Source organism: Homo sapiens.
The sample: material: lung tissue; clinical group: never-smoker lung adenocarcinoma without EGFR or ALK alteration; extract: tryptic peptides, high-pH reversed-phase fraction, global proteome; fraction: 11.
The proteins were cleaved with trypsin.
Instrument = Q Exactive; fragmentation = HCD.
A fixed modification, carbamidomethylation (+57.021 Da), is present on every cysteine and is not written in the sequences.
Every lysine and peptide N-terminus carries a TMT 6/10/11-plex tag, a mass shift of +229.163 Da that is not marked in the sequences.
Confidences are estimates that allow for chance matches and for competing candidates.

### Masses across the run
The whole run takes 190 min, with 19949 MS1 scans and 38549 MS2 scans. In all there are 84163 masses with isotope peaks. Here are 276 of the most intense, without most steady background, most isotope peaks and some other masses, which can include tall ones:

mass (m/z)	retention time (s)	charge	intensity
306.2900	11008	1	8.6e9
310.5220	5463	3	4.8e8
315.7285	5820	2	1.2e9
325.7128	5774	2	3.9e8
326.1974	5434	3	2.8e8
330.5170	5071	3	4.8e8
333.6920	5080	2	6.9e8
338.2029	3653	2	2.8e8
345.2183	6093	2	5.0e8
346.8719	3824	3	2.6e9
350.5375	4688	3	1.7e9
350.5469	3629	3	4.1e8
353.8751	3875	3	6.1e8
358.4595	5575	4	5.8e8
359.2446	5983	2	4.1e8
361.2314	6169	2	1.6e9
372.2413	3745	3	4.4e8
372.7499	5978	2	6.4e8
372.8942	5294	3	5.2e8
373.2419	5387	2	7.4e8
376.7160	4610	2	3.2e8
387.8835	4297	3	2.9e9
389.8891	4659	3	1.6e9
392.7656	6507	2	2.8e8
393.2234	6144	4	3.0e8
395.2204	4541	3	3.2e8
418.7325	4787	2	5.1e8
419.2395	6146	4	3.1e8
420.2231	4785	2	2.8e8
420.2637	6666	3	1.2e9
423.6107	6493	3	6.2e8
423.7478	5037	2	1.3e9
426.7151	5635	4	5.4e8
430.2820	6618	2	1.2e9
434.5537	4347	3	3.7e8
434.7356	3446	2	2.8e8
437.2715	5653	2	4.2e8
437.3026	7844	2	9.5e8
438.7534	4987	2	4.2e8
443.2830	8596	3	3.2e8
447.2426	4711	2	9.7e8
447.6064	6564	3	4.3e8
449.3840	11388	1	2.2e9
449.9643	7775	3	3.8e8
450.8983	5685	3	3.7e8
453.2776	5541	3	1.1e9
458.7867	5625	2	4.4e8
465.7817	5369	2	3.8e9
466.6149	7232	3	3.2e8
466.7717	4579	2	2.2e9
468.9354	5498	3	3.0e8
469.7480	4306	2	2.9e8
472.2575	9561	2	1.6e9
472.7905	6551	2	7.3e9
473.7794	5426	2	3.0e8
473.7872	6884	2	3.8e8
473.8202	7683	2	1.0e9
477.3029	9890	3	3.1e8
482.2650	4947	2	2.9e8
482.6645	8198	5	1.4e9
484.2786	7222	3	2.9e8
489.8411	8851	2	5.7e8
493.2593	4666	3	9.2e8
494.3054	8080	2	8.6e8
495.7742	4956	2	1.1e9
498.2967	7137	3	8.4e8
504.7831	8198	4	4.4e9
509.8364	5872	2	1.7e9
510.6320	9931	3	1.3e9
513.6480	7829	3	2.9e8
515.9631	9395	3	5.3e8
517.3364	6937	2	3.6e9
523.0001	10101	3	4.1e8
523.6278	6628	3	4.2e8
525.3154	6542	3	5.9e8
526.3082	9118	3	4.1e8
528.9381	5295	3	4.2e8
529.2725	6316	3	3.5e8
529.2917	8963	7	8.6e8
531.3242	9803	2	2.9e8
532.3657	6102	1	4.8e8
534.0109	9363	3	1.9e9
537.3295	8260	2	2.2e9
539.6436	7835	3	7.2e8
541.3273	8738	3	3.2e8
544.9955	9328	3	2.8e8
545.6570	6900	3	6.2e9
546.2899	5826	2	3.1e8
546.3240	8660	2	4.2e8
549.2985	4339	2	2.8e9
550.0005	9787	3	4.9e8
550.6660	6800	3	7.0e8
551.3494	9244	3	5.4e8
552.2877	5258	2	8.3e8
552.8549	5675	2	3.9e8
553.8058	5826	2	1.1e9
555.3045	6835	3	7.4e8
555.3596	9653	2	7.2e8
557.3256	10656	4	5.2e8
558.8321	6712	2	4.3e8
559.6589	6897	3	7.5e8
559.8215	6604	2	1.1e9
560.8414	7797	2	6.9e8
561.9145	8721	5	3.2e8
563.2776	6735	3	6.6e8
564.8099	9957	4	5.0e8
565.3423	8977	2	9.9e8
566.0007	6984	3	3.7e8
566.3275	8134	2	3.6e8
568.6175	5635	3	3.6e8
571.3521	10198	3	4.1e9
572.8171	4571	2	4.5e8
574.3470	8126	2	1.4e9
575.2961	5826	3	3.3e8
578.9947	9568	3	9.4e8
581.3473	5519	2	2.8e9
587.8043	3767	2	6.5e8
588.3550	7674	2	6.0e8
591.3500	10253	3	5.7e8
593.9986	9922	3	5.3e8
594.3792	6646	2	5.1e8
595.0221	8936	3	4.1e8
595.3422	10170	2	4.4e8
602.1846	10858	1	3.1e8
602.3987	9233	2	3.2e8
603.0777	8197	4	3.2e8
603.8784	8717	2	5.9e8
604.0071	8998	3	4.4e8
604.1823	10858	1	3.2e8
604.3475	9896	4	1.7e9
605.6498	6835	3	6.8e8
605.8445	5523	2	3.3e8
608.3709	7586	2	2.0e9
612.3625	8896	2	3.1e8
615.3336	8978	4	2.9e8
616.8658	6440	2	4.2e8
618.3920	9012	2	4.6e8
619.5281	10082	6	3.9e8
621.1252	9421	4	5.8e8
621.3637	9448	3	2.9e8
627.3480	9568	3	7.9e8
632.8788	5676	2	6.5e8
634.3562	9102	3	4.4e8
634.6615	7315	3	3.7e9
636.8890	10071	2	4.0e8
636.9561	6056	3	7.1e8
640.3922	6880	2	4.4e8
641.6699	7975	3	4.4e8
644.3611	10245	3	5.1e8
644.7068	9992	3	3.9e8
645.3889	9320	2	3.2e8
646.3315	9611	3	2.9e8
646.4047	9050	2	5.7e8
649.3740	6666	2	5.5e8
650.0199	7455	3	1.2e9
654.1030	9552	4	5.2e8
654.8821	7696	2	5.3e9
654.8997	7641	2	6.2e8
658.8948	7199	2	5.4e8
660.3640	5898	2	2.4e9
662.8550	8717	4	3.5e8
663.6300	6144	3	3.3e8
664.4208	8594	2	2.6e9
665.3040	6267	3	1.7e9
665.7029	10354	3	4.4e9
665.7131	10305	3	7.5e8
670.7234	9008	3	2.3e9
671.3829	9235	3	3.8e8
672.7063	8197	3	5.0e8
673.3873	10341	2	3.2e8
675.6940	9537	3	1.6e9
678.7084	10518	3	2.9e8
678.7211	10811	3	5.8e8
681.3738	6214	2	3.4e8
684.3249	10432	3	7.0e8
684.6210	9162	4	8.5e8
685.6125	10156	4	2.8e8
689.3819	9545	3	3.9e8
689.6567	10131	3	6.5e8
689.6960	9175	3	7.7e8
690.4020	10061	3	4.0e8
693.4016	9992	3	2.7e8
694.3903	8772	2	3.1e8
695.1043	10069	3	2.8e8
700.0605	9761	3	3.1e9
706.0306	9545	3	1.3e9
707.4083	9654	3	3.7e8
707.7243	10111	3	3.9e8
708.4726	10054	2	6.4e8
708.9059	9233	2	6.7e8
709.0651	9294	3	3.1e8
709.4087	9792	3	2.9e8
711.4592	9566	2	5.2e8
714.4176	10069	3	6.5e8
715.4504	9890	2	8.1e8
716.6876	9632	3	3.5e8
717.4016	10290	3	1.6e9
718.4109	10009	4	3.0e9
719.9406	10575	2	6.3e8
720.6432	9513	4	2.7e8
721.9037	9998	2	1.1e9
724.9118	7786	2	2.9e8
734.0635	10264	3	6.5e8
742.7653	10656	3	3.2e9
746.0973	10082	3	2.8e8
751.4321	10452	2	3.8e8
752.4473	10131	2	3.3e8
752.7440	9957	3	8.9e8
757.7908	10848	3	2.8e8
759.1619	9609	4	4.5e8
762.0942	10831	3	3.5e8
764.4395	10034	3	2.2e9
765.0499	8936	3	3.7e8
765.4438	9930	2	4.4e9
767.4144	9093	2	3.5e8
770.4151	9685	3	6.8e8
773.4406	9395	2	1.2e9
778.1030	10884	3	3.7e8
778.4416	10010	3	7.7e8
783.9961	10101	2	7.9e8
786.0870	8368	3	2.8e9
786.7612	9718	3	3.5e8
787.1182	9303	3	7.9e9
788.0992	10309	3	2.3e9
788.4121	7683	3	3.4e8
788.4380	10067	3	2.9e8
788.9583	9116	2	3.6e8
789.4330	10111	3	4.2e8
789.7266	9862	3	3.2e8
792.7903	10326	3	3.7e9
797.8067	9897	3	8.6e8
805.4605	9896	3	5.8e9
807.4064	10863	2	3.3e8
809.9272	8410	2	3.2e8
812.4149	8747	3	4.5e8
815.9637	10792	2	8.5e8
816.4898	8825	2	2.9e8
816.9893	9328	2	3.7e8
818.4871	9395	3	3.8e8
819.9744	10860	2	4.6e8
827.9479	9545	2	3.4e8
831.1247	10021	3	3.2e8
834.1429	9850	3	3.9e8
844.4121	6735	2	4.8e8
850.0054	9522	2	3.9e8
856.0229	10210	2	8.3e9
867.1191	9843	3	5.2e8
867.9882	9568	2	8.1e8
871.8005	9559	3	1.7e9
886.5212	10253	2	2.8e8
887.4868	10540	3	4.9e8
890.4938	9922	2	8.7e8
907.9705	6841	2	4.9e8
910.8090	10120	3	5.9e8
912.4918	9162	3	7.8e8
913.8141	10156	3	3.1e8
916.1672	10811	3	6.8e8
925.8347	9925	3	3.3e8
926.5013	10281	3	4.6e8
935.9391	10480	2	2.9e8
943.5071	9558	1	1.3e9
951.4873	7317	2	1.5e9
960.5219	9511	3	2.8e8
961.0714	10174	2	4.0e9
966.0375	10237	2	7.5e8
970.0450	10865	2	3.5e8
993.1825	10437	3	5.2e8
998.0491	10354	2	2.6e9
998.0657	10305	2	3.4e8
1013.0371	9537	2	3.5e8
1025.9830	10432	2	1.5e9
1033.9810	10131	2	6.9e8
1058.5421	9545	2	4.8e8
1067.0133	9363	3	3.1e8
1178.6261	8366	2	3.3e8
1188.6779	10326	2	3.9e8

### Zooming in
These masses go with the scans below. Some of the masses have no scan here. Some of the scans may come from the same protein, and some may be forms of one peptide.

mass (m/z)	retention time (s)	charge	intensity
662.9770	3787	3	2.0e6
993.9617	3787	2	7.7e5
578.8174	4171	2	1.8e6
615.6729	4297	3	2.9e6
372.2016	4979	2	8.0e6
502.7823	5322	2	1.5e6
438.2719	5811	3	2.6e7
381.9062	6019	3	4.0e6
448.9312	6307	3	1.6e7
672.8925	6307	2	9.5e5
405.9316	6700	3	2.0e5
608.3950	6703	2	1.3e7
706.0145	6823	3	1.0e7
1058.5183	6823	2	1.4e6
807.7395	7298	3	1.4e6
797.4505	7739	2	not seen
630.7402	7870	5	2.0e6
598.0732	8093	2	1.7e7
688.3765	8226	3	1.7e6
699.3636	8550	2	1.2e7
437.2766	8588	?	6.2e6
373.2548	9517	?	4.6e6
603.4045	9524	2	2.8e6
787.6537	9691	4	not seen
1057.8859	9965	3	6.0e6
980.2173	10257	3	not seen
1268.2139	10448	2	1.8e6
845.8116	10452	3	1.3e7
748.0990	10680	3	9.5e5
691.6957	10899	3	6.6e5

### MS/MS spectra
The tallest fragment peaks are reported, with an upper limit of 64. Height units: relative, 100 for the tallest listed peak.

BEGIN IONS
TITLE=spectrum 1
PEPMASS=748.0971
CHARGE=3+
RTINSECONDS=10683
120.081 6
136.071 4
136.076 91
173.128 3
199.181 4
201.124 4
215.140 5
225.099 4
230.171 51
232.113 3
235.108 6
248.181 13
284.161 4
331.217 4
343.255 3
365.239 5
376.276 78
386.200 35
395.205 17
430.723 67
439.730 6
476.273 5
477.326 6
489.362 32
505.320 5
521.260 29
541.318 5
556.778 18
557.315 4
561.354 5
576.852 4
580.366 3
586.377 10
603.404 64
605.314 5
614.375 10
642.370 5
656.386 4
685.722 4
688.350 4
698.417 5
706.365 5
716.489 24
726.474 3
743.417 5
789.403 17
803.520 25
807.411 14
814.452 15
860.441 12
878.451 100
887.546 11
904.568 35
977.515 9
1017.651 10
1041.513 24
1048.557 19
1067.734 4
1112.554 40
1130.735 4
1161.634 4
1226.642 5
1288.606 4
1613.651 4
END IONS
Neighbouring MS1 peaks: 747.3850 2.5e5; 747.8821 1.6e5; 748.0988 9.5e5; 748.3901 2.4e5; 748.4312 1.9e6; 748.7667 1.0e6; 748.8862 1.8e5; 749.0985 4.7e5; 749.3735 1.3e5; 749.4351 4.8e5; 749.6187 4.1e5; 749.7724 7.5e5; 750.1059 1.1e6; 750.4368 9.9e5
Putative IDs: {"M[+15.9949]VETTAYALLTSLNLK": "99%"}
Ion assignments: 136.076 Imm-Y | 173.128 int. SL-CO | 201.124 int. SL | 215.140 int. LT | 230.171 tag ion | 235.108 int. AY | 376.276 y1 | 476.273 b2 | 489.362 y2 | 541.318 b3-CH4SO | 586.377 y3-NH3 | 603.404 y3 | 605.314 b3 | 642.370 b4-CH4SO | 688.350 b4-H2O | 706.365 b4 | 716.489 y4 | 743.417 b5-CH4SO | 789.403 b5-H2O | 803.520 y5 | 807.411 b5 | 814.452 b6-CH4SO | 860.441 b6-H2O | 878.451 b6 | 887.546 y6-NH3 | 904.568 y6 | 977.515 b7-CH4SO | 1017.651 y7 | 1041.513 b7 | 1048.557 b8-CH4SO | 1112.554 b8 | 1130.735 y8 | 1161.634 b9-CH4SO

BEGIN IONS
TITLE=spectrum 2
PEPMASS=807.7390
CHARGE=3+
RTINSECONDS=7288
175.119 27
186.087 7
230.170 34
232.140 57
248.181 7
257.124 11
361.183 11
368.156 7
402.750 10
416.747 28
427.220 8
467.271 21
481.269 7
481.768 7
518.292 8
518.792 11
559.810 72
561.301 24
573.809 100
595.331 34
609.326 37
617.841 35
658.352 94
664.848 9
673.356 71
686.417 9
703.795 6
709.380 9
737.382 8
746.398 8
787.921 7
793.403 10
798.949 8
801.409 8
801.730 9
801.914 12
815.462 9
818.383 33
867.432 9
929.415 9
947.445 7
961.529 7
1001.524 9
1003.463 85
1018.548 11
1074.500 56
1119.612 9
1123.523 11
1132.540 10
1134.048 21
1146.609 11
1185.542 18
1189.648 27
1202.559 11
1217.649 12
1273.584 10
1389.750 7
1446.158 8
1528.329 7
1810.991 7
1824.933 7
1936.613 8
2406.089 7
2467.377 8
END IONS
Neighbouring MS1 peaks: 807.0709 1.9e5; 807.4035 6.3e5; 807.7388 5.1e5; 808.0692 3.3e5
Putative IDs: {"FRGLEEGQAQAGQCPSLEGR as its M+2 isotope": "99%"}
Ion assignments: 175.119 y1 | 186.087 int. GQ | 230.170 tag ion | 232.140 y2 | 257.124 int. GQA | 361.183 y3 | 416.747 b5 2+ | 427.220 int. PSLE | 481.269 b6 2+ | 481.768 b6 2+ 13C | 561.301 y5 | 573.809 b8 2+ | 609.326 b9 2+ | 658.352 y6 | 664.848 b10-NH3 2+ | 673.356 b10 2+ | 686.417 b4-NH3 | 737.382 b12 2+ | 801.409 b13 2+ | 801.914 b13 2+ 13C | 815.462 b5-NH3 | 818.383 y7 | 929.415 y8-NH3 | 961.529 b6 | 1001.524 b7-NH3 | 1003.463 y9 | 1018.548 b7 | 1074.500 y10 | 1146.609 b8 | 1185.542 y11-NH3 | 1189.648 a9 | 1202.559 y11 | 1217.649 b9 | 1273.584 y12

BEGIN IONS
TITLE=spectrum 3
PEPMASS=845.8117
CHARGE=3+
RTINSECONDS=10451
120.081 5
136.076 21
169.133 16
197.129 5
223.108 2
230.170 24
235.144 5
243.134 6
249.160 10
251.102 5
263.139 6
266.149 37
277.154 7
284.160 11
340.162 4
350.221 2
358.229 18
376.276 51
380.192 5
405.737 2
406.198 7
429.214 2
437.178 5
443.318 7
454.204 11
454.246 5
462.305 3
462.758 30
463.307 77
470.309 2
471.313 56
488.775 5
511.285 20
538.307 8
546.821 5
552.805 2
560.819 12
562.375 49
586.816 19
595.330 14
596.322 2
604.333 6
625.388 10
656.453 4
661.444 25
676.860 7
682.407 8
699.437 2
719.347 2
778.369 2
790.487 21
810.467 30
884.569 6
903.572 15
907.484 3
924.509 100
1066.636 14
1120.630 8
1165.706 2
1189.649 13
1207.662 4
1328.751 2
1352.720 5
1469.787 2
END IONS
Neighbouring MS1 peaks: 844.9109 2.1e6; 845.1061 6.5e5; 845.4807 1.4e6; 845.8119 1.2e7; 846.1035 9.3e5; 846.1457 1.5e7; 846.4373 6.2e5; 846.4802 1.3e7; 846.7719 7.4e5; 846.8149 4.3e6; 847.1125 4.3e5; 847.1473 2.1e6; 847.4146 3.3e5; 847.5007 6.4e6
Putative IDs: {"QLPGGQNPVSYVYLEVVSK": "99%"}
Ion assignments: 136.076 Imm-Y | 169.133 int. PV-CO | 197.129 int. PV | 223.108 int. SY-CO | 230.170 tag ion | 235.144 int. YV-CO | 243.134 int. LE | 249.160 int. YL-CO | 251.102 int. SY | 263.139 int. YV | 266.149 int. PVS-H2O | 277.154 int. YL | 284.160 int. PVS | 340.162 int. QNP | 358.229 b1 | 376.276 y1 | 406.198 int. YLE | 443.318 a2 | 454.204 int. PGGQN | 463.307 y2 | 471.313 b2 | 562.375 y3 | 625.388 b4 | 661.444 y4 | 682.407 b5 | 790.487 y5 | 810.467 b6 | 903.572 y6 | 907.484 b7-NH3 | 924.509 b7 | 1066.636 y7 | 1120.630 b9 | 1165.706 y8 | 1189.649 b10-H2O | 1207.662 b10 | 1352.720 b11-H2O | 1469.787 b12

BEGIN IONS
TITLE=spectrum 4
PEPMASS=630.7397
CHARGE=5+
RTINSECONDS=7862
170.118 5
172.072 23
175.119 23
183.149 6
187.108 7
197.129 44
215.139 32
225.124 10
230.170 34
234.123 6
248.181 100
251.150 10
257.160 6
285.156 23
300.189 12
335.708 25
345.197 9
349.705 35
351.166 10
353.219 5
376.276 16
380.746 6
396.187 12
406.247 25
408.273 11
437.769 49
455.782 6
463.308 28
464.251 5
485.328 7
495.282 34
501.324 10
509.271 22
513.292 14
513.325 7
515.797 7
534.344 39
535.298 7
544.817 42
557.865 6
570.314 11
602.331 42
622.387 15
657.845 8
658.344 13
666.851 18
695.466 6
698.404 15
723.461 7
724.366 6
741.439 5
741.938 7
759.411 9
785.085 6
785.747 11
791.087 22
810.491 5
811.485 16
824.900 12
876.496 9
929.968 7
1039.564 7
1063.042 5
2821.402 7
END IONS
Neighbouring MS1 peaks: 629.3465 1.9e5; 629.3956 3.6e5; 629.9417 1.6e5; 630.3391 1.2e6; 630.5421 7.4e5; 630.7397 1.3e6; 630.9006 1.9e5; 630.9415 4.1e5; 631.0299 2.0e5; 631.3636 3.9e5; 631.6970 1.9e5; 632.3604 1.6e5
Putative IDs: {"EIGNLLHPSVPISNDEDVDNKVER as its M+2 isotope": "85%"}
Ion assignments: 175.119 y1 | 230.170 tag ion | 285.156 int. IGN | 380.746 y4 2+ | 437.769 y5 2+ | 495.282 y6 2+ | 501.324 a3 | 544.817 y7 2+ | 602.331 y8 2+ | 657.845 y9-H2O 2+ | 658.344 y9-NH3 2+ | 666.851 y9 2+ | 724.366 y10 2+ | 741.439 b12-H2O 2+ | 741.938 b12-H2O 2+ 13C | 824.900 y12 2+ | 929.968 y14 2+ | 1063.042 y17-NH3 2+

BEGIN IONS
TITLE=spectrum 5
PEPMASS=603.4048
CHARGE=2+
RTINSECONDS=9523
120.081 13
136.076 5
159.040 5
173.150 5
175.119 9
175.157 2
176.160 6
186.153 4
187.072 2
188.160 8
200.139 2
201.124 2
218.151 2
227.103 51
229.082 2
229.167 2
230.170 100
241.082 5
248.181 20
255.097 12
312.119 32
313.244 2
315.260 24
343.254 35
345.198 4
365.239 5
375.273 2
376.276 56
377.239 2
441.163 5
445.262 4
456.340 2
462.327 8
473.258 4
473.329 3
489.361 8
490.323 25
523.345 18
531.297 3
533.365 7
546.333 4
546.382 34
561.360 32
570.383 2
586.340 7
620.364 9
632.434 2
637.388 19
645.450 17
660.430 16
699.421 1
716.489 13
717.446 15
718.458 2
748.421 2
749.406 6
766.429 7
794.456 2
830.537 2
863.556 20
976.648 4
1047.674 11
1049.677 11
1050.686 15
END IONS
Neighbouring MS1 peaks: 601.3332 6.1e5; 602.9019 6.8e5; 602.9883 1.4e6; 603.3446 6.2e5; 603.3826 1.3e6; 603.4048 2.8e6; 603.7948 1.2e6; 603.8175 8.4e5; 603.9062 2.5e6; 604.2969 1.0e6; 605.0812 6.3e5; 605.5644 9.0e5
Putative IDs: {"LFAVGIK": "99%"}
Ion assignments: 120.081 Imm-F | 230.170 tag ion | 315.260 a1 | 343.254 b1 | 376.276 y1 | 462.327 a2 | 489.361 y2 | 490.323 b2 | 533.365 a3 | 546.382 y3 | 561.360 b3 | 632.434 a4 | 645.450 y4 | 660.430 b4 | 716.489 y5 | 717.446 b5 | 830.537 b6 | 863.556 y6

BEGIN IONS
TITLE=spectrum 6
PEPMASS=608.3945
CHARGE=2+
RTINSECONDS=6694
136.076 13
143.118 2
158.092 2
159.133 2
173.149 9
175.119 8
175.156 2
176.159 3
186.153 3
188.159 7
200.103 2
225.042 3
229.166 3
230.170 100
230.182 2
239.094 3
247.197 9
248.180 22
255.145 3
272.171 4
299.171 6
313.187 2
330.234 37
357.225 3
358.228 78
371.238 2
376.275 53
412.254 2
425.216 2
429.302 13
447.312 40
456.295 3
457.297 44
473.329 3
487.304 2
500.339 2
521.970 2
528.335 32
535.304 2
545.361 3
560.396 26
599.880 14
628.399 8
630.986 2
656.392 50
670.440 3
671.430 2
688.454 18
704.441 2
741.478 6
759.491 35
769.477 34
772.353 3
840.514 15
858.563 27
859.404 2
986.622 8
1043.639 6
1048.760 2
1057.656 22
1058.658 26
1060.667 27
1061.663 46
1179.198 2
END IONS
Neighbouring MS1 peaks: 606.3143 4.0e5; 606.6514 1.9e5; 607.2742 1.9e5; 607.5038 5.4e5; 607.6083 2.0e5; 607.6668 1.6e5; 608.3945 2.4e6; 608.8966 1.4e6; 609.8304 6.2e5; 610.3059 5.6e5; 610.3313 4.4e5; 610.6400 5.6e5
Putative IDs: {"QVAQLAK": "99%"}
Ion assignments: 200.103 int. AQ | 230.170 tag ion | 299.171 int. VAQ | 313.187 int. AQL | 330.234 a1 | 358.228 b1 | 376.275 y1 | 412.254 int. VAQL | 429.302 a2 | 447.312 y2 | 457.297 b2 | 500.339 a3 | 528.335 b3 | 560.396 y3 | 599.880 prec-NH3 2+ | 628.399 a4 | 656.392 b4 | 670.440 y4-H2O | 671.430 y4-NH3 | 688.454 y4 | 741.478 a5 | 759.491 y5 | 769.477 b5 | 840.514 b6 | 858.563 y6

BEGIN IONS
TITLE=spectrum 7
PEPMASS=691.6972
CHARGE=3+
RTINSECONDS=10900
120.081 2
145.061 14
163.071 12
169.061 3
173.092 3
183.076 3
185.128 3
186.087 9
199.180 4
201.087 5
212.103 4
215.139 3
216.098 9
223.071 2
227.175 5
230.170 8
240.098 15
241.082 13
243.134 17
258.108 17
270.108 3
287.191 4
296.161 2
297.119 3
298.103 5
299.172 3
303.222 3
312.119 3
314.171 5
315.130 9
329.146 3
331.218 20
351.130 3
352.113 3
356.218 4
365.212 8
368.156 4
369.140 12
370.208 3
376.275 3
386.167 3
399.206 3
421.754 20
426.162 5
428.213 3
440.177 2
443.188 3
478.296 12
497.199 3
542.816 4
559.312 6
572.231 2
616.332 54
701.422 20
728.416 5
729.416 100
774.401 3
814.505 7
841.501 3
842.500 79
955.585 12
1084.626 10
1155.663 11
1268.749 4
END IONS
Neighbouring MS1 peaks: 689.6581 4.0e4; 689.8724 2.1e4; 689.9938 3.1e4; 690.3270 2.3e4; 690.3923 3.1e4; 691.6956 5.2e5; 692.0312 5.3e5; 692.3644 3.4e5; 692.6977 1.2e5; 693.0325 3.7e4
Putative IDs: {"TPMGLLLEALGQEQEAGS": "99%"}
Ion assignments: 145.061 y2-H2O | 163.071 y2 | 173.092 int. EA-CO | 183.076 int. EA-H2O | 185.128 int. AL | 186.087 int. GQ | 199.180 int. LL-CO | 201.087 int. EA | 215.139 int. LE-CO | 216.098 y3-H2O | 227.175 int. LL | 230.170 tag ion | 240.098 int. QE-H2O | 243.134 int. LE | 258.108 int. QE | 296.161 int. LEA-H2O | 297.119 int. GQE-H2O | 299.172 int. LGQ | 303.222 a1 | 314.171 int. LEA | 315.130 int. GQE | 329.146 int. QEA | 331.218 b1 | 356.218 int. LLE | 368.156 int. QEQ-H2O | 370.208 int. ALGQ | 386.167 int. QEQ | 399.206 int. PMGL | 428.213 int. LGQE | 443.188 int. GQEQ | 559.312 b3 | 616.332 b4 | 701.422 a5 | 729.416 b5 | 814.505 a6 | 842.500 b6 | 955.585 b7 | 1084.626 b8 | 1155.663 b9 | 1268.749 b10

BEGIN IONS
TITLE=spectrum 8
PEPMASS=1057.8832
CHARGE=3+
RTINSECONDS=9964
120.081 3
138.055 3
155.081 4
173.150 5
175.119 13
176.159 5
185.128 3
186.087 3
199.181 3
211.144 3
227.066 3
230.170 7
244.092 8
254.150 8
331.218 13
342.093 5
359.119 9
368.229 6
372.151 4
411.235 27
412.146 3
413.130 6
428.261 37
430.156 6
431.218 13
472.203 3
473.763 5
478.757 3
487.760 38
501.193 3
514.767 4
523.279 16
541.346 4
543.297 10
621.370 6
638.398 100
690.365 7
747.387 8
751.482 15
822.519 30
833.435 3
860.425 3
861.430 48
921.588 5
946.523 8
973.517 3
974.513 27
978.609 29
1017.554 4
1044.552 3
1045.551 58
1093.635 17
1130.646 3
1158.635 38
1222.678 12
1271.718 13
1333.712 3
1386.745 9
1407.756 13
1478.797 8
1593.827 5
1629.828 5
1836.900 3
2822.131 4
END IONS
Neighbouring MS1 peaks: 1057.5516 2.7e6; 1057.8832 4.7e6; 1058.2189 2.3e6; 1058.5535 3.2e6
Putative IDs: {"M[+15.9949]TEFGNLALIDQDAGQEDGVAIPLPGVR": "90%"}
Ion assignments: 120.081 Imm-F | 155.081 int. PG | 175.119 y1 | 185.128 int. LA | 186.087 int. GQ | 211.144 int. IP | 230.170 tag ion | 244.092 int. DQ | 254.150 int. PGV | 359.119 int. DQD | 372.151 int. QDAG | 411.235 y4-NH3 | 428.261 y4 | 430.156 int. DQDA | 472.203 int. IDQD | 541.346 y5 | 543.297 b3-CH4SO | 621.370 y6-NH3 | 638.398 y6 | 690.365 b4-CH4SO | 747.387 b5-CH4SO | 751.482 y7 | 822.519 y8 | 861.430 b6-CH4SO | 921.588 y9 | 974.513 b7-CH4SO | 978.609 y10 | 1045.551 b8-CH4SO | 1093.635 y11 | 1158.635 b9-CH4SO | 1222.678 y12 | 1271.718 b10-CH4SO | 1333.712 y13-NH3 | 1386.745 b11-CH4SO | 1407.756 y14 | 1478.797 y15 | 1593.827 y16 | 1629.828 b13-CH4SO | 1836.900 y18

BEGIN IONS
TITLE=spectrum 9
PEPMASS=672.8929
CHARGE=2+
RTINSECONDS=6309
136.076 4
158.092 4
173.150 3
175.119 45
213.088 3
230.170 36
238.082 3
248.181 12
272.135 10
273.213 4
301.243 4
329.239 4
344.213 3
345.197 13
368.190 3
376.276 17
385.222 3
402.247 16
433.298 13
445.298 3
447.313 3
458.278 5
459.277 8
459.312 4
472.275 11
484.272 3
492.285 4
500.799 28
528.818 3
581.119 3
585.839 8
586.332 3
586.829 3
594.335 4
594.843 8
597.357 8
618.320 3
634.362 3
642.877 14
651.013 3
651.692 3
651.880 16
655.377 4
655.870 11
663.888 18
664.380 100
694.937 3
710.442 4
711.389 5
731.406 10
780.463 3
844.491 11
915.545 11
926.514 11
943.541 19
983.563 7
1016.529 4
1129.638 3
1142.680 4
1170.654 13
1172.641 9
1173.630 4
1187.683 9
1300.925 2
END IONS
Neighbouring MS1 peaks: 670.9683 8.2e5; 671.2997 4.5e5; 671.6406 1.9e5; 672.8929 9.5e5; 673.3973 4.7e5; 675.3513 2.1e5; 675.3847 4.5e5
Putative IDs: {"DRIISEINR": "99%"}
Ion assignments: 158.092 y1-NH3 | 175.119 y1 | 230.170 tag ion | 272.135 y2-NH3 | 345.197 b1 | 385.222 y3-NH3 | 402.247 y3 | 472.275 b6 2+ | 484.272 b2-NH3 | 492.285 y8-NH3 2+ | 500.799 y8 2+ | 528.818 b7 2+ | 585.839 b8 2+ | 597.357 b3-NH3 | 618.320 y5 | 663.888 prec-H2O 2+ | 664.380 prec-NH3 2+ | 710.442 b4-NH3 | 731.406 y6 | 844.491 y7 | 915.545 a6 | 926.514 b6-NH3 | 943.541 b6 | 983.563 y8-NH3

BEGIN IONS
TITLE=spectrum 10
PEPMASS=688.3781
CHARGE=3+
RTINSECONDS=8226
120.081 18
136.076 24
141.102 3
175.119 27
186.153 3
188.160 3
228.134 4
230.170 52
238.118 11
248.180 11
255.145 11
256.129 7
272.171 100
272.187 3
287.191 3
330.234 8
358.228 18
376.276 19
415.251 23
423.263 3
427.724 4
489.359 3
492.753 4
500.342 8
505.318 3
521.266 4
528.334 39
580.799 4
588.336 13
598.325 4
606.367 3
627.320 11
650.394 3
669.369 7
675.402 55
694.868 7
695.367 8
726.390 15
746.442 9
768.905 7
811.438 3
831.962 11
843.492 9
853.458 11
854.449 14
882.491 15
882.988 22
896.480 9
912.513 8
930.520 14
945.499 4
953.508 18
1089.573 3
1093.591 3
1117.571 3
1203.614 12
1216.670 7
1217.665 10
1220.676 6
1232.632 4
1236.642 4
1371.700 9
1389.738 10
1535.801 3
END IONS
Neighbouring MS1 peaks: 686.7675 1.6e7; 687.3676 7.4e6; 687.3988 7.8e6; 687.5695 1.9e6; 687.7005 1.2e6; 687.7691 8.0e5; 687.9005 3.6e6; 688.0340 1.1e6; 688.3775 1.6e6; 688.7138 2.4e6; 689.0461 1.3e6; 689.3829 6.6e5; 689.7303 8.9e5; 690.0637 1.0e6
Putative IDs: {"QGIFPASYVQVSREPR": "99%"}
Ion assignments: 120.081 Imm-F | 136.076 Imm-Y | 175.119 y1 | 228.134 int. VQ | 230.170 tag ion | 238.118 int. PAS-H2O | 255.145 y2-NH3 | 256.129 int. PAS | 272.171 y2 | 330.234 a1 | 358.228 b1 | 415.251 b2 | 427.724 y7-NH3 2+ | 500.342 a3 | 528.334 b3 | 627.320 y5-NH3 | 675.402 b4 | 694.868 y12 2+ | 695.367 y12 2+ 13C | 726.390 y6-NH3 | 831.962 b13 2+ | 843.492 b6 | 853.458 y15 2+ | 854.449 y7-NH3 | 896.480 b14 2+ | 912.513 b7-H2O | 930.520 b7 | 953.508 y8-NH3 | 1093.591 b8 | 1203.614 y10-NH3 | 1371.700 y12-NH3 | 1535.801 y13

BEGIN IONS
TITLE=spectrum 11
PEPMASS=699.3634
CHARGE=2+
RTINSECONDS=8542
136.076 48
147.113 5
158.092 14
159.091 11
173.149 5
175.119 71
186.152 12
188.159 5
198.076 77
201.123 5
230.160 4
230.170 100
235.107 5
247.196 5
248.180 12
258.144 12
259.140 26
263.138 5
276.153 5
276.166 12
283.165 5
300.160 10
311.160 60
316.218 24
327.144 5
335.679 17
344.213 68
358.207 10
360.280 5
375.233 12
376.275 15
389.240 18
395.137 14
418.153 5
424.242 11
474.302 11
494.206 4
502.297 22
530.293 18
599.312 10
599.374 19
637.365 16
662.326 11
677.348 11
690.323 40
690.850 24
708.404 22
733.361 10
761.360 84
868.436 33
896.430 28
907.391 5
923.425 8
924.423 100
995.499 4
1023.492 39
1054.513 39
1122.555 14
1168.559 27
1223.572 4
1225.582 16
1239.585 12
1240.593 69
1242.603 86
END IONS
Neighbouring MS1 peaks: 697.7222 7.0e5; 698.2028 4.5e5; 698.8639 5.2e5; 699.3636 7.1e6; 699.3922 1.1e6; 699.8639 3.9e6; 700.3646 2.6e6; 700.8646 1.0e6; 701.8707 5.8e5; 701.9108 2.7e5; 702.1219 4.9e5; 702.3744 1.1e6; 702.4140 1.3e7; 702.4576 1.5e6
Putative IDs: {"NWCAYVVTR": "99%"}
Ion assignments: 136.076 Imm-Y | 158.092 y1-NH3 | 159.091 Imm-W | 175.119 y1 | 201.123 int. VT | 230.170 tag ion | 235.107 int. AY | 259.140 y2-NH3 | 263.138 int. YV | 276.166 y2 | 316.218 a1 | 344.213 b1 | 358.207 y3-NH3 | 375.233 y3 | 395.137 int. CAY | 418.153 int. WCA | 474.302 y4 | 494.206 int. CAYV | 502.297 a2 | 530.293 b2 | 637.365 y5 | 662.326 a3 | 690.323 b3 | 690.850 prec-NH3 2+ | 708.404 y6 | 733.361 a4 | 761.360 b4 | 868.436 y7 | 896.430 a5 | 907.391 b5-NH3 | 924.423 b5 | 995.499 a6 | 1023.492 b6 | 1054.513 y8 | 1122.555 b7

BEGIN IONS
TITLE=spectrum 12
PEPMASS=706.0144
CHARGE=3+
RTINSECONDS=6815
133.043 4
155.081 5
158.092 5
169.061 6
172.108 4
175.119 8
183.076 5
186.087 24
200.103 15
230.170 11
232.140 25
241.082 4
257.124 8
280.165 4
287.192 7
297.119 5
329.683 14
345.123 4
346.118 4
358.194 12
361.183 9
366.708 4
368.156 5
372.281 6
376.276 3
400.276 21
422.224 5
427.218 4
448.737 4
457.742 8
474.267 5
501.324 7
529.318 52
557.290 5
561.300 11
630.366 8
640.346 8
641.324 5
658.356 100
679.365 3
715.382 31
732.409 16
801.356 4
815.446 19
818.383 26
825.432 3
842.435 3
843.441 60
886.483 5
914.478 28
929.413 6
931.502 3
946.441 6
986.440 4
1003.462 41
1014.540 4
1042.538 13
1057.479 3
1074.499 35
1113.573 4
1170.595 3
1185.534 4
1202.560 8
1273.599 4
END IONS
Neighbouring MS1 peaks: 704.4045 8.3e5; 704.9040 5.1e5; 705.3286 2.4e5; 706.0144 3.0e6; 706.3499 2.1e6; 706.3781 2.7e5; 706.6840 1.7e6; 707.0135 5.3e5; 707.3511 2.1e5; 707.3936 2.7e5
Putative IDs: {"GLEEGQAQAGQCPSLEGR": "99%"}
Ion assignments: 133.043 Imm-C(cam) | 158.092 y1-NH3 | 172.108 int. QA-CO | 175.119 y1 | 186.087 int. GQ | 200.103 int. QA | 230.170 tag ion | 232.140 y2 | 257.124 int. GQA | 287.192 b1 | 329.683 y6 2+ | 345.123 int. CPS | 346.118 int. GQC | 361.183 y3 | 372.281 a2 | 400.276 b2 | 427.218 int. PSLE | 474.267 y4 | 501.324 a3 | 529.318 b3 | 561.300 y5 | 630.366 a4 | 640.346 b4-H2O | 641.324 y6-NH3 | 658.356 b4 | 715.382 b5 | 801.356 y7-NH3 | 815.446 a6 | 818.383 y7 | 825.432 b6-H2O | 843.441 b6 | 886.483 a7 | 914.478 b7 | 929.413 y8-NH3 | 946.441 y8 | 986.440 y9-NH3 | 1003.462 y9 | 1014.540 a8 | 1042.538 b8 | 1057.479 y10-NH3 | 1074.499 y10 | 1113.573 b9 | 1170.595 b10 | 1185.534 y11-NH3 | 1202.560 y11 | 1273.599 y12

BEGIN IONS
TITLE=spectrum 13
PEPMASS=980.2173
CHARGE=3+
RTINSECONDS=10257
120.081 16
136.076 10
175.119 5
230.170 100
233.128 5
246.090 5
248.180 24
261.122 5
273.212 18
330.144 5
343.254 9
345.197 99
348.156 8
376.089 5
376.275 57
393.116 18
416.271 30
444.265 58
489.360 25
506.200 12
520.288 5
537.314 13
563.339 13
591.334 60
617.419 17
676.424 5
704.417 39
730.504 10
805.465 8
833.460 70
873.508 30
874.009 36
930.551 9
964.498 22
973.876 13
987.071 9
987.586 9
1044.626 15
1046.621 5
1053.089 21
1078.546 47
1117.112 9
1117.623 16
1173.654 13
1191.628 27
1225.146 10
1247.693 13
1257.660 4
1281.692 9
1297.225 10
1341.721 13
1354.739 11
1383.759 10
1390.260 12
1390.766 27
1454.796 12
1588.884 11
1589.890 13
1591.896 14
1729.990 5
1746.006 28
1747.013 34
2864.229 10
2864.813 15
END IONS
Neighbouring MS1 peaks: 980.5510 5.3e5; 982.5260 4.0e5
Putative IDs: {"DVFLEMNIPYSVVRGEQIQLK as its M+2 isotope": "99%"}
Ion assignments: 120.081 Imm-F | 136.076 Imm-Y | 230.170 tag ion | 233.128 int. PY-CO | 246.090 int. MN | 261.122 int. PY | 330.144 int. PYS-H2O | 345.197 b1 | 348.156 int. PYS | 376.275 y1 | 416.271 a2 | 444.265 b2 | 489.360 y2 | 563.339 a3 | 591.334 b3 | 617.419 y3 | 676.424 a4 | 704.417 b4 | 730.504 y4 | 805.465 a5 | 833.460 b5 | 873.508 y13 2+ | 874.009 y13 2+ 13C | 964.498 b6 | 973.876 prec-NH3 3+ | 987.071 y15 2+ | 1044.626 y7 | 1078.546 b7 | 1117.112 y17 2+ | 1117.623 y17 2+ 13C | 1173.654 y18 2+ | 1191.628 b8 | 1746.006 y13 | 1747.013 y13 13C

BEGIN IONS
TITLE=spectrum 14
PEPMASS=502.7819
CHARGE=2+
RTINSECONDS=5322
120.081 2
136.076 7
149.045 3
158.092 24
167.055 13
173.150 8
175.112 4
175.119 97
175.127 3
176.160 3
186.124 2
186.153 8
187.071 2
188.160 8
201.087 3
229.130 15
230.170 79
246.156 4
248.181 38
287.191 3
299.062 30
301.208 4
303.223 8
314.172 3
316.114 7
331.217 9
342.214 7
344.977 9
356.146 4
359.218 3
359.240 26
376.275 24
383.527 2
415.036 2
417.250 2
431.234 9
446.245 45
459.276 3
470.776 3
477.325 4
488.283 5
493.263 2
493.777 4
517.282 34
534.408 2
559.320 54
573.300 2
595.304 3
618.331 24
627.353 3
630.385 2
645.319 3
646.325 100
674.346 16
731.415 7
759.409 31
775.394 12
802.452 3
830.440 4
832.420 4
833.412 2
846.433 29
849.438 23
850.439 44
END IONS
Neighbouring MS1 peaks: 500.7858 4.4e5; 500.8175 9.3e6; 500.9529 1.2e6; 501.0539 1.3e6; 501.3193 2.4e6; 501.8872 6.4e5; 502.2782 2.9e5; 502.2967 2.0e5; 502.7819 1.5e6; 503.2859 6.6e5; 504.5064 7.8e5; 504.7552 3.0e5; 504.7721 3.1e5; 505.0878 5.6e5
Putative IDs: {"TDAELAR": "99%"}
Ion assignments: 158.092 y1-NH3 | 175.119 y1 | 187.071 int. DA | 201.087 int. AE | 229.130 y2-NH3 | 230.170 tag ion | 246.156 y2 | 303.223 a1 | 314.172 int. AEL | 316.114 int. DAE | 331.217 b1 | 342.214 y3-NH3 | 359.240 y3 | 446.245 b2 | 488.283 y4 | 493.777 prec-H2O 2+ | 517.282 b3 | 559.320 y5 | 618.331 a4 | 646.325 b4 | 674.346 y6 | 731.415 a5 | 759.409 b5 | 802.452 a6 | 830.440 b6

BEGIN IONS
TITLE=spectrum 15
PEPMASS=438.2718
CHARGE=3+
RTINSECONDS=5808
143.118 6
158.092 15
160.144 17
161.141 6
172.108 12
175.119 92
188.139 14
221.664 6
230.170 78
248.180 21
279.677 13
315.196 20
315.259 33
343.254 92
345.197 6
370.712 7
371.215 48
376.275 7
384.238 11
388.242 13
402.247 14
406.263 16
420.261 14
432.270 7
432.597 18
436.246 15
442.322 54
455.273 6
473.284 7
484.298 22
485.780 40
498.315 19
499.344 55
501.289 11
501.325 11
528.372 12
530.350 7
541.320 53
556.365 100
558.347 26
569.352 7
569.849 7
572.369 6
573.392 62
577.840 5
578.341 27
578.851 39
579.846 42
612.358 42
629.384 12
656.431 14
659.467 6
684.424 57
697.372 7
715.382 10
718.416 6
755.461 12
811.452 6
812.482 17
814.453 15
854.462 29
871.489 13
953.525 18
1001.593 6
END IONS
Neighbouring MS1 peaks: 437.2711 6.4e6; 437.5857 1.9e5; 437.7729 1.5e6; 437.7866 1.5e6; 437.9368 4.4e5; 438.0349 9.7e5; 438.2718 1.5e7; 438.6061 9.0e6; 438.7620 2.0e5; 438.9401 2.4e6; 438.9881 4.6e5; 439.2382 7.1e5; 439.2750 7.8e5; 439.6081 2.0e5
Putative IDs: {"LVGGQAGLGRR": "99%"}
Ion assignments: 158.092 y1-NH3 | 175.119 y1 | 230.170 tag ion | 279.677 y5 2+ | 315.196 y6 2+ | 315.259 a1 | 343.254 b1 | 370.712 y7-NH3 2+ | 371.215 y3-NH3 | 384.238 int. GLGR | 388.242 y3 | 432.270 prec-H2O 3+ | 432.597 prec-NH3 3+ | 436.246 y9 2+ | 442.322 b2 | 484.298 y4-NH3 | 485.780 y10 2+ | 499.344 b3 | 501.325 y4 | 528.372 a4 | 541.320 y5-NH3 | 556.365 b4 | 558.347 y5 | 569.849 b10 2+ | 612.358 y6-NH3 | 629.384 y6 | 656.431 a5 | 684.424 b5 | 755.461 b6 | 812.482 b7 | 854.462 y9-NH3 | 871.489 y9 | 953.525 y10-NH3

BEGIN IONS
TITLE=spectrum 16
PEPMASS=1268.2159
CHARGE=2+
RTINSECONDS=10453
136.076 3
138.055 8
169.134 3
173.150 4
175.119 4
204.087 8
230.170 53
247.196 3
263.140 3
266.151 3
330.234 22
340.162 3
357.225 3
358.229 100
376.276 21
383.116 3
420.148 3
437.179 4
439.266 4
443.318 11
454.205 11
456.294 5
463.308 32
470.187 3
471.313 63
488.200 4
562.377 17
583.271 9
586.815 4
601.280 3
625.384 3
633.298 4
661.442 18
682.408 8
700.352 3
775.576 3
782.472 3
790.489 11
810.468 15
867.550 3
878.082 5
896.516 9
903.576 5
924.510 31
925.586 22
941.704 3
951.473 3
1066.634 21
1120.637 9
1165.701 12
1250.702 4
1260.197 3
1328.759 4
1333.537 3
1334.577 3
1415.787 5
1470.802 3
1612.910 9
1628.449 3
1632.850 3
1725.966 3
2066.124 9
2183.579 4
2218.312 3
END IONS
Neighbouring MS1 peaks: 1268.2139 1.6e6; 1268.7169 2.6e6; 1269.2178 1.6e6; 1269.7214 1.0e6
Same neutral mass as scan 3, at another charge and at about the same time. Recurring here: scan 3's y1, y2, y3, y4, y5, y6, y7 and y8.
Putative IDs: {"QLPGGQNPVSYVYLEVVSK": "99%"}
Ion assignments: 136.076 Imm-Y | 230.170 tag ion | 263.140 int. YV | 330.234 a1 | 340.162 int. QNP | 358.229 b1 | 376.276 y1 | 443.318 a2 | 454.205 int. PGGQN | 463.308 y2 | 471.313 b2 | 562.377 y3 | 625.384 b4 | 661.442 y4 | 682.408 b5 | 782.472 a6 | 790.489 y5 | 810.468 b6 | 896.516 a7 | 903.576 y6 | 924.510 b7 | 1066.634 y7 | 1120.637 b9 | 1165.701 y8 | 1328.759 y9 | 1415.787 y10 | 1632.850 b13 | 1725.966 y13

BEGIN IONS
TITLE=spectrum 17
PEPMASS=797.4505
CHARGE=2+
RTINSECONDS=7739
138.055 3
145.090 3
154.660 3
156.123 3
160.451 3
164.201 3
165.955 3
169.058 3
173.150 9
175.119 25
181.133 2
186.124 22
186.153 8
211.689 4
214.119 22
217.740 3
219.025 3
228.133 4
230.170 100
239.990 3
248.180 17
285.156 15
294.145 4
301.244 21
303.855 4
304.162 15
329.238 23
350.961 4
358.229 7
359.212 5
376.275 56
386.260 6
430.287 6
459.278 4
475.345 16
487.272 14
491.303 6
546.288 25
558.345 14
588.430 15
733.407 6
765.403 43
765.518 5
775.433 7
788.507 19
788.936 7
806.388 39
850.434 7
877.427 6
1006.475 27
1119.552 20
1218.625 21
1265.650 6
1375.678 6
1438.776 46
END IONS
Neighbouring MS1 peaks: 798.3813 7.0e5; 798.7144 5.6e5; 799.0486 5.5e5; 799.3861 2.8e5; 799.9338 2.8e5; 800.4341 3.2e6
Putative IDs: {"VTCTN[+0.9840]AELVK": "99%"}
Ion assignments: 230.170 tag ion | 301.244 a1 | 329.238 b1 | 376.275 y1 | 430.287 b2 | 475.345 y2 | 588.430 y3 | 788.507 y5 | 788.936 prec-NH3 2+ | 806.388 b5 | 877.427 b6 | 1006.475 b7 | 1119.552 b8 | 1218.625 b9 | 1265.650 y9

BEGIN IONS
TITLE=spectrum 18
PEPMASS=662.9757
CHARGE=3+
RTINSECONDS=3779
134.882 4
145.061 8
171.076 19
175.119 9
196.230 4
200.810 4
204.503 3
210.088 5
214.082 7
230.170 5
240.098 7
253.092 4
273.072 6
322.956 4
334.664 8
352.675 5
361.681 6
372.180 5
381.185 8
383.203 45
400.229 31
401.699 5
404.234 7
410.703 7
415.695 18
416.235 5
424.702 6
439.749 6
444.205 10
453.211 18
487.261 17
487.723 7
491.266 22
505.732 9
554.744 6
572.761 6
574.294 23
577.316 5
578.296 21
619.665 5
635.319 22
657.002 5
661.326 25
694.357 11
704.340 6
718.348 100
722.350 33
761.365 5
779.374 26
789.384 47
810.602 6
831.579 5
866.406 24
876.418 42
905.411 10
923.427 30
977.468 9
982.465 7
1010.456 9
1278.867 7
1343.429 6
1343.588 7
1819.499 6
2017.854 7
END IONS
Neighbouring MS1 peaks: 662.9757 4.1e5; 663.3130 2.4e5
Putative IDs: {"SSSSGSGSGSTSAGSSSPGAR": "99%"}
Ion assignments: 145.061 int. SG | 175.119 y1 | 230.170 tag ion | 383.203 y4-NH3 | 400.229 y4 | 404.234 b2 | 487.261 y5 | 491.266 b3 | 574.294 y6 | 578.296 b4 | 635.319 b5 | 661.326 y7 | 694.357 a6 | 704.340 b6-H2O | 718.348 y8 | 722.350 b6 | 761.365 b7-H2O | 779.374 b7 | 789.384 y9 | 866.406 b8 | 876.418 y10 | 905.411 b9-H2O | 923.427 b9 | 977.468 y11 | 982.465 a10 | 1010.456 b10

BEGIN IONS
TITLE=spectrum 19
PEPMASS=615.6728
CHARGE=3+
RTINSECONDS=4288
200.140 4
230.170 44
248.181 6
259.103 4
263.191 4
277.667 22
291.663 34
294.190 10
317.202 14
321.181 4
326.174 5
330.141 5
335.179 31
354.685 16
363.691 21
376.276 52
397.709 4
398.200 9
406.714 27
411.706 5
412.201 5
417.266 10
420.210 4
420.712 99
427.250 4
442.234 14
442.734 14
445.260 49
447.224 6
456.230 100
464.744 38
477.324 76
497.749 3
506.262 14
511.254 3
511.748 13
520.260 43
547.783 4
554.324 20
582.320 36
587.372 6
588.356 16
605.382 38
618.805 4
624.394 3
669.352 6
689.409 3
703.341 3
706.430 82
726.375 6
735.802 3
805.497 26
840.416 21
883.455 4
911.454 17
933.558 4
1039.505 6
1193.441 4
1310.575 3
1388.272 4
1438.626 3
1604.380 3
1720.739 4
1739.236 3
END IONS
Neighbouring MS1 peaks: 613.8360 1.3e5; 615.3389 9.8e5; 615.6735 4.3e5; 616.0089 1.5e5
Putative IDs: unassigned
A peptide near this m/z would explain some peaks: SQHSGNAQVTQTK, charge 3, m/z 615.34; its peaks: 376.276 y1 | 445.260 b2 | 477.324 y2 | 582.320 b3 | 605.382 y3 | 669.352 b4 | 706.430 y4 | 726.375 b5 | 805.497 y5 | 840.416 b6 | 911.454 b7 | 933.558 y6 | 1039.505 b8

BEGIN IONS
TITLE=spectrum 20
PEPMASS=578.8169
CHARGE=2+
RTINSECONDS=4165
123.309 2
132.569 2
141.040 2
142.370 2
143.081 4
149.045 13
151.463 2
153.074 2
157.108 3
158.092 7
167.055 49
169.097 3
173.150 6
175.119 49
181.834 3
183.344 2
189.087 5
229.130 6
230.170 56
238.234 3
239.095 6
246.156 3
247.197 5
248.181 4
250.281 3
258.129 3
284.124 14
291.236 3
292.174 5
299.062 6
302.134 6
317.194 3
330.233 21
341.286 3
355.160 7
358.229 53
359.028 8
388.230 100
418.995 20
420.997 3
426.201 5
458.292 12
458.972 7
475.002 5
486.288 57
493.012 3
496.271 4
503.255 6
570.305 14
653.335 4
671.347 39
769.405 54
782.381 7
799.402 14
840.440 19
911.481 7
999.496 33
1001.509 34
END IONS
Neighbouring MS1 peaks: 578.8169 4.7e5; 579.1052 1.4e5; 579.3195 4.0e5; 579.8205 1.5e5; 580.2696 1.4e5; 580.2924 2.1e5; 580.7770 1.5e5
Putative IDs: {"QQPADAAAR": "99%"}
Ion assignments: 143.081 int. AA | 157.108 y1-H2O | 158.092 y1-NH3 | 169.097 int. PA | 175.119 y1 | 229.130 y2-NH3 | 230.170 tag ion | 246.156 y2 | 284.124 int. PAD | 317.194 y3 | 330.233 a1 | 355.160 int. PADA | 358.229 b1 | 388.230 y4 | 426.201 int. PADAA | 458.292 a2 | 486.288 b2 | 503.255 y5 | 570.305 prec-NH3 2+ | 653.335 y7-H2O | 671.347 y7 | 769.405 b5 | 782.381 y8-NH3 | 799.402 y8 | 840.440 b6 | 911.481 b7

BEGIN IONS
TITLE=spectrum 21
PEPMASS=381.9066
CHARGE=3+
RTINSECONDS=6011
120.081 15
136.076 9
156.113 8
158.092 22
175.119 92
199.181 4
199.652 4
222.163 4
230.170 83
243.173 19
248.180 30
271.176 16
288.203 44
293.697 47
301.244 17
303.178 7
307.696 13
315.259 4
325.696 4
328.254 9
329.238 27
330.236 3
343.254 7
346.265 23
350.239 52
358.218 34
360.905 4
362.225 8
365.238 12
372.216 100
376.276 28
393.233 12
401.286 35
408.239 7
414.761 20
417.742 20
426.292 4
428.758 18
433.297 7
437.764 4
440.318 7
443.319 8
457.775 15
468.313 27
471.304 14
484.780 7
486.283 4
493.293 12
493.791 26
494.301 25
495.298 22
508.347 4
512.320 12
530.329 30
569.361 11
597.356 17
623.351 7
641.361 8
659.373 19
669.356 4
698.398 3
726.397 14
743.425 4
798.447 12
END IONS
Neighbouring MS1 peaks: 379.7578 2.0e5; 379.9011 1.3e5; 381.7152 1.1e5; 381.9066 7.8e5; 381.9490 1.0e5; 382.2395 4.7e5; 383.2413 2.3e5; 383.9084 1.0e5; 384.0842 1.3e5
Putative IDs: {"VREELLR": "99%"}
Ion assignments: 158.092 y1-NH3 | 175.119 y1 | 230.170 tag ion | 243.173 b2 2+ | 271.176 y2-NH3 | 288.203 y2 | 301.244 a1 | 307.696 b3 2+ | 329.238 b1 | 372.216 b4 2+ | 401.286 y3 | 408.239 y6 2+ | 428.758 b5 2+ | 468.313 b2-NH3 | 512.320 y4-H2O | 530.329 y4 | 597.356 b3-NH3 | 641.361 y5-H2O | 659.373 y5 | 726.397 b4-NH3 | 743.425 b4 | 798.447 y6-NH3

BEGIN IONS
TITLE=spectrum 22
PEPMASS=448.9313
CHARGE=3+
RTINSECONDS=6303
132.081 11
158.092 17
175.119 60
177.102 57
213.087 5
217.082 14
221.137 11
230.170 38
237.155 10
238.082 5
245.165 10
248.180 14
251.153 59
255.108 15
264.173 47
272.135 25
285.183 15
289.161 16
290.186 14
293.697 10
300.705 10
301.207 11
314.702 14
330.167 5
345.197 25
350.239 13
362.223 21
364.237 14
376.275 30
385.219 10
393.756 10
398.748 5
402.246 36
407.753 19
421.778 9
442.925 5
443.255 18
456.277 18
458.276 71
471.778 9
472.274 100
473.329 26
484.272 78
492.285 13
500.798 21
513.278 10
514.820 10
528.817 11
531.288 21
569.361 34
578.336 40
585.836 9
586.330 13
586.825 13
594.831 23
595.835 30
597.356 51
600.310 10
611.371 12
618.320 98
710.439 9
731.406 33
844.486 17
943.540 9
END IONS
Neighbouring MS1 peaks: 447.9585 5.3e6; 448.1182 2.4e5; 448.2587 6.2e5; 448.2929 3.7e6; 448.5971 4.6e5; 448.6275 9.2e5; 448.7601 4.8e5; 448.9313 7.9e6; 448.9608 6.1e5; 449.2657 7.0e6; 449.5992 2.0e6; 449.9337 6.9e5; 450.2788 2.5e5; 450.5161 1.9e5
Same neutral mass as scan 9, at another charge and at about the same time. Recurring here: scan 9's b7 2+, b8 2+, y1, y3, y5, y6, y7 and y8 2+.
Putative IDs: {"DRIISEINR": "99%"}
Ion assignments: 158.092 y1-NH3 | 175.119 y1 | 217.082 int. SE | 230.170 tag ion | 251.153 b2 2+ | 272.135 y2-NH3 | 289.161 y2 | 330.167 int. ISE | 345.197 b1 | 364.237 b4 2+ | 385.219 y3-NH3 | 398.748 b5-H2O 2+ | 402.246 y3 | 407.753 b5 2+ | 442.925 prec-H2O 3+ | 443.255 prec-NH3 3+ | 472.274 b6 2+ | 484.272 b2-NH3 | 492.285 y8-NH3 2+ | 500.798 y8 2+ | 513.278 y4-H2O | 528.817 b7 2+ | 531.288 y4 | 585.836 b8 2+ | 597.356 b3-NH3 | 600.310 y5-H2O | 618.320 y5 | 710.439 b4-NH3 | 731.406 y6 | 844.486 y7 | 943.540 b6

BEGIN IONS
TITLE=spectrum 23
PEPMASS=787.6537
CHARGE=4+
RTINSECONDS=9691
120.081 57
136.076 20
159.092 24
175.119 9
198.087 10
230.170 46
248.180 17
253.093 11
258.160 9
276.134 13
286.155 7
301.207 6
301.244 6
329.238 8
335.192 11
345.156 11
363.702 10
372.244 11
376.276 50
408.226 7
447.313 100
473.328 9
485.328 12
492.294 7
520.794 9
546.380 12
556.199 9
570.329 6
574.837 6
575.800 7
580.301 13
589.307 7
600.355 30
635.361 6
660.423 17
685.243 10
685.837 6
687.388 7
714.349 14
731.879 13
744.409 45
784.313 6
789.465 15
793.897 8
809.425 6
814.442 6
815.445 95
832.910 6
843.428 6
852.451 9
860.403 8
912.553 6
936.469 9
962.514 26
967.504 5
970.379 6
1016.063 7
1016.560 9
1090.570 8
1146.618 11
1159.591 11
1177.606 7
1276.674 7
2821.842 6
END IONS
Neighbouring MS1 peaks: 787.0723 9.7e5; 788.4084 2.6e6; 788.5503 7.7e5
Putative IDs: {"AALDSGAFQSVWVSTDHDEIENVAK": "99%"}
Ion assignments: 120.081 Imm-F | 159.092 Imm-W | 230.170 tag ion | 253.093 int. DH | 258.160 int. VW-CO | 276.134 int. FQ | 286.155 int. VW | 301.207 b1 | 372.244 b2 | 376.276 y1 | 447.313 y2 | 485.328 b3 | 546.380 y3 | 600.355 b4 | 660.423 y4 | 687.388 b5 | 744.409 b6 | 789.465 y5 | 793.897 y12 2+ | 815.445 b7 | 843.428 y13 2+ | 936.469 y14 2+ | 962.514 b8 | 1090.570 b9 | 1146.618 y8 | 1159.591 b10-H2O | 1177.606 b10 | 1276.674 b11

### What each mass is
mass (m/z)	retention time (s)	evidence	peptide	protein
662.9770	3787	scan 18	SSSSGSGSGSTSAGSSSPGAR	ASPH
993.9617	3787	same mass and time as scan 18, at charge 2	SSSSGSGSGSTSAGSSSPGAR	ASPH
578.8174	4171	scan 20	QQPADAAAR	EMILIN1
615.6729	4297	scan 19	not assigned	-
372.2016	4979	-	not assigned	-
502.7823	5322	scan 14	TDAELAR	PLIN3
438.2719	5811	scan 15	LVGGQAGLGRR	EMILIN1
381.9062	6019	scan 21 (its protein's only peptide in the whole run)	VREELLR	NHERF1 (or a close relative) (rests on one peptide)
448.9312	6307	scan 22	DRIISEINR	EMILIN1
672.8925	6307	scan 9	DRIISEINR	EMILIN1
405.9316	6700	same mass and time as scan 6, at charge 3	QVAQLAK	NCF2
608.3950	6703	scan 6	QVAQLAK	NCF2
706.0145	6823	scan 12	GLEEGQAQAGQCPSLEGR	EMILIN1
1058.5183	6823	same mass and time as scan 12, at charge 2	GLEEGQAQAGQCPSLEGR	EMILIN1
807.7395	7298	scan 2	FRGLEEGQAQAGQCPSLEGR as its M+2 isotope	EMILIN1
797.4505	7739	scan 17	VTCTN[+0.9840]AELVK	C5
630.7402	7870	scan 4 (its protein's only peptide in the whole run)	EIGNLLHPSVPISNDEDVDNKVER as its M+2 isotope	SARS1 (rests on one peptide)
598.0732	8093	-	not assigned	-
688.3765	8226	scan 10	QGIFPASYVQVSREPR	SORBS3
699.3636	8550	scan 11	NWCAYVVTR	EMILIN1
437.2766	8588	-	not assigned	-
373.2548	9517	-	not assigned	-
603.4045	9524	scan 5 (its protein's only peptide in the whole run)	LFAVGIK	COL7A1 (rests on one peptide)
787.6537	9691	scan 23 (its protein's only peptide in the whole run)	AALDSGAFQSVWVSTDHDEIENVAK	CMAS (rests on one peptide)
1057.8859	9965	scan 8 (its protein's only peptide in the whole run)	M[+15.9949]TEFGNLALIDQDAGQEDGVAIPLPGVR	PWP2 (rests on one peptide)
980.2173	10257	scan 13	DVFLEMNIPYSVVRGEQIQLK as its M+2 isotope	C5
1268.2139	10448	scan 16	QLPGGQNPVSYVYLEVVSK	C5
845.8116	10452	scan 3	QLPGGQNPVSYVYLEVVSK	C5
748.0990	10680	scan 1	M[+15.9949]VETTAYALLTSLNLK	C5
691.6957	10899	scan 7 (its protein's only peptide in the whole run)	TPMGLLLEALGQEQEAGS	PRAF2 (rests on one peptide)

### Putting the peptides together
- Scans 1, 3, 13, 16 and 17: 4 peptides of Complement C5 (C5, P01031). These scans cover residues 91-109, 822-842, 1247-1262 and 1604-1613 of its 1676 residues.
- Scans 2, 9, 11, 12, 15, 20 and 22: 6 peptides of EMILIN-1 (EMILIN1, Q9Y6C2). These scans cover residues 58-66, 222-230, 683-691, 707-726 and 779-789 of its 1016 residues.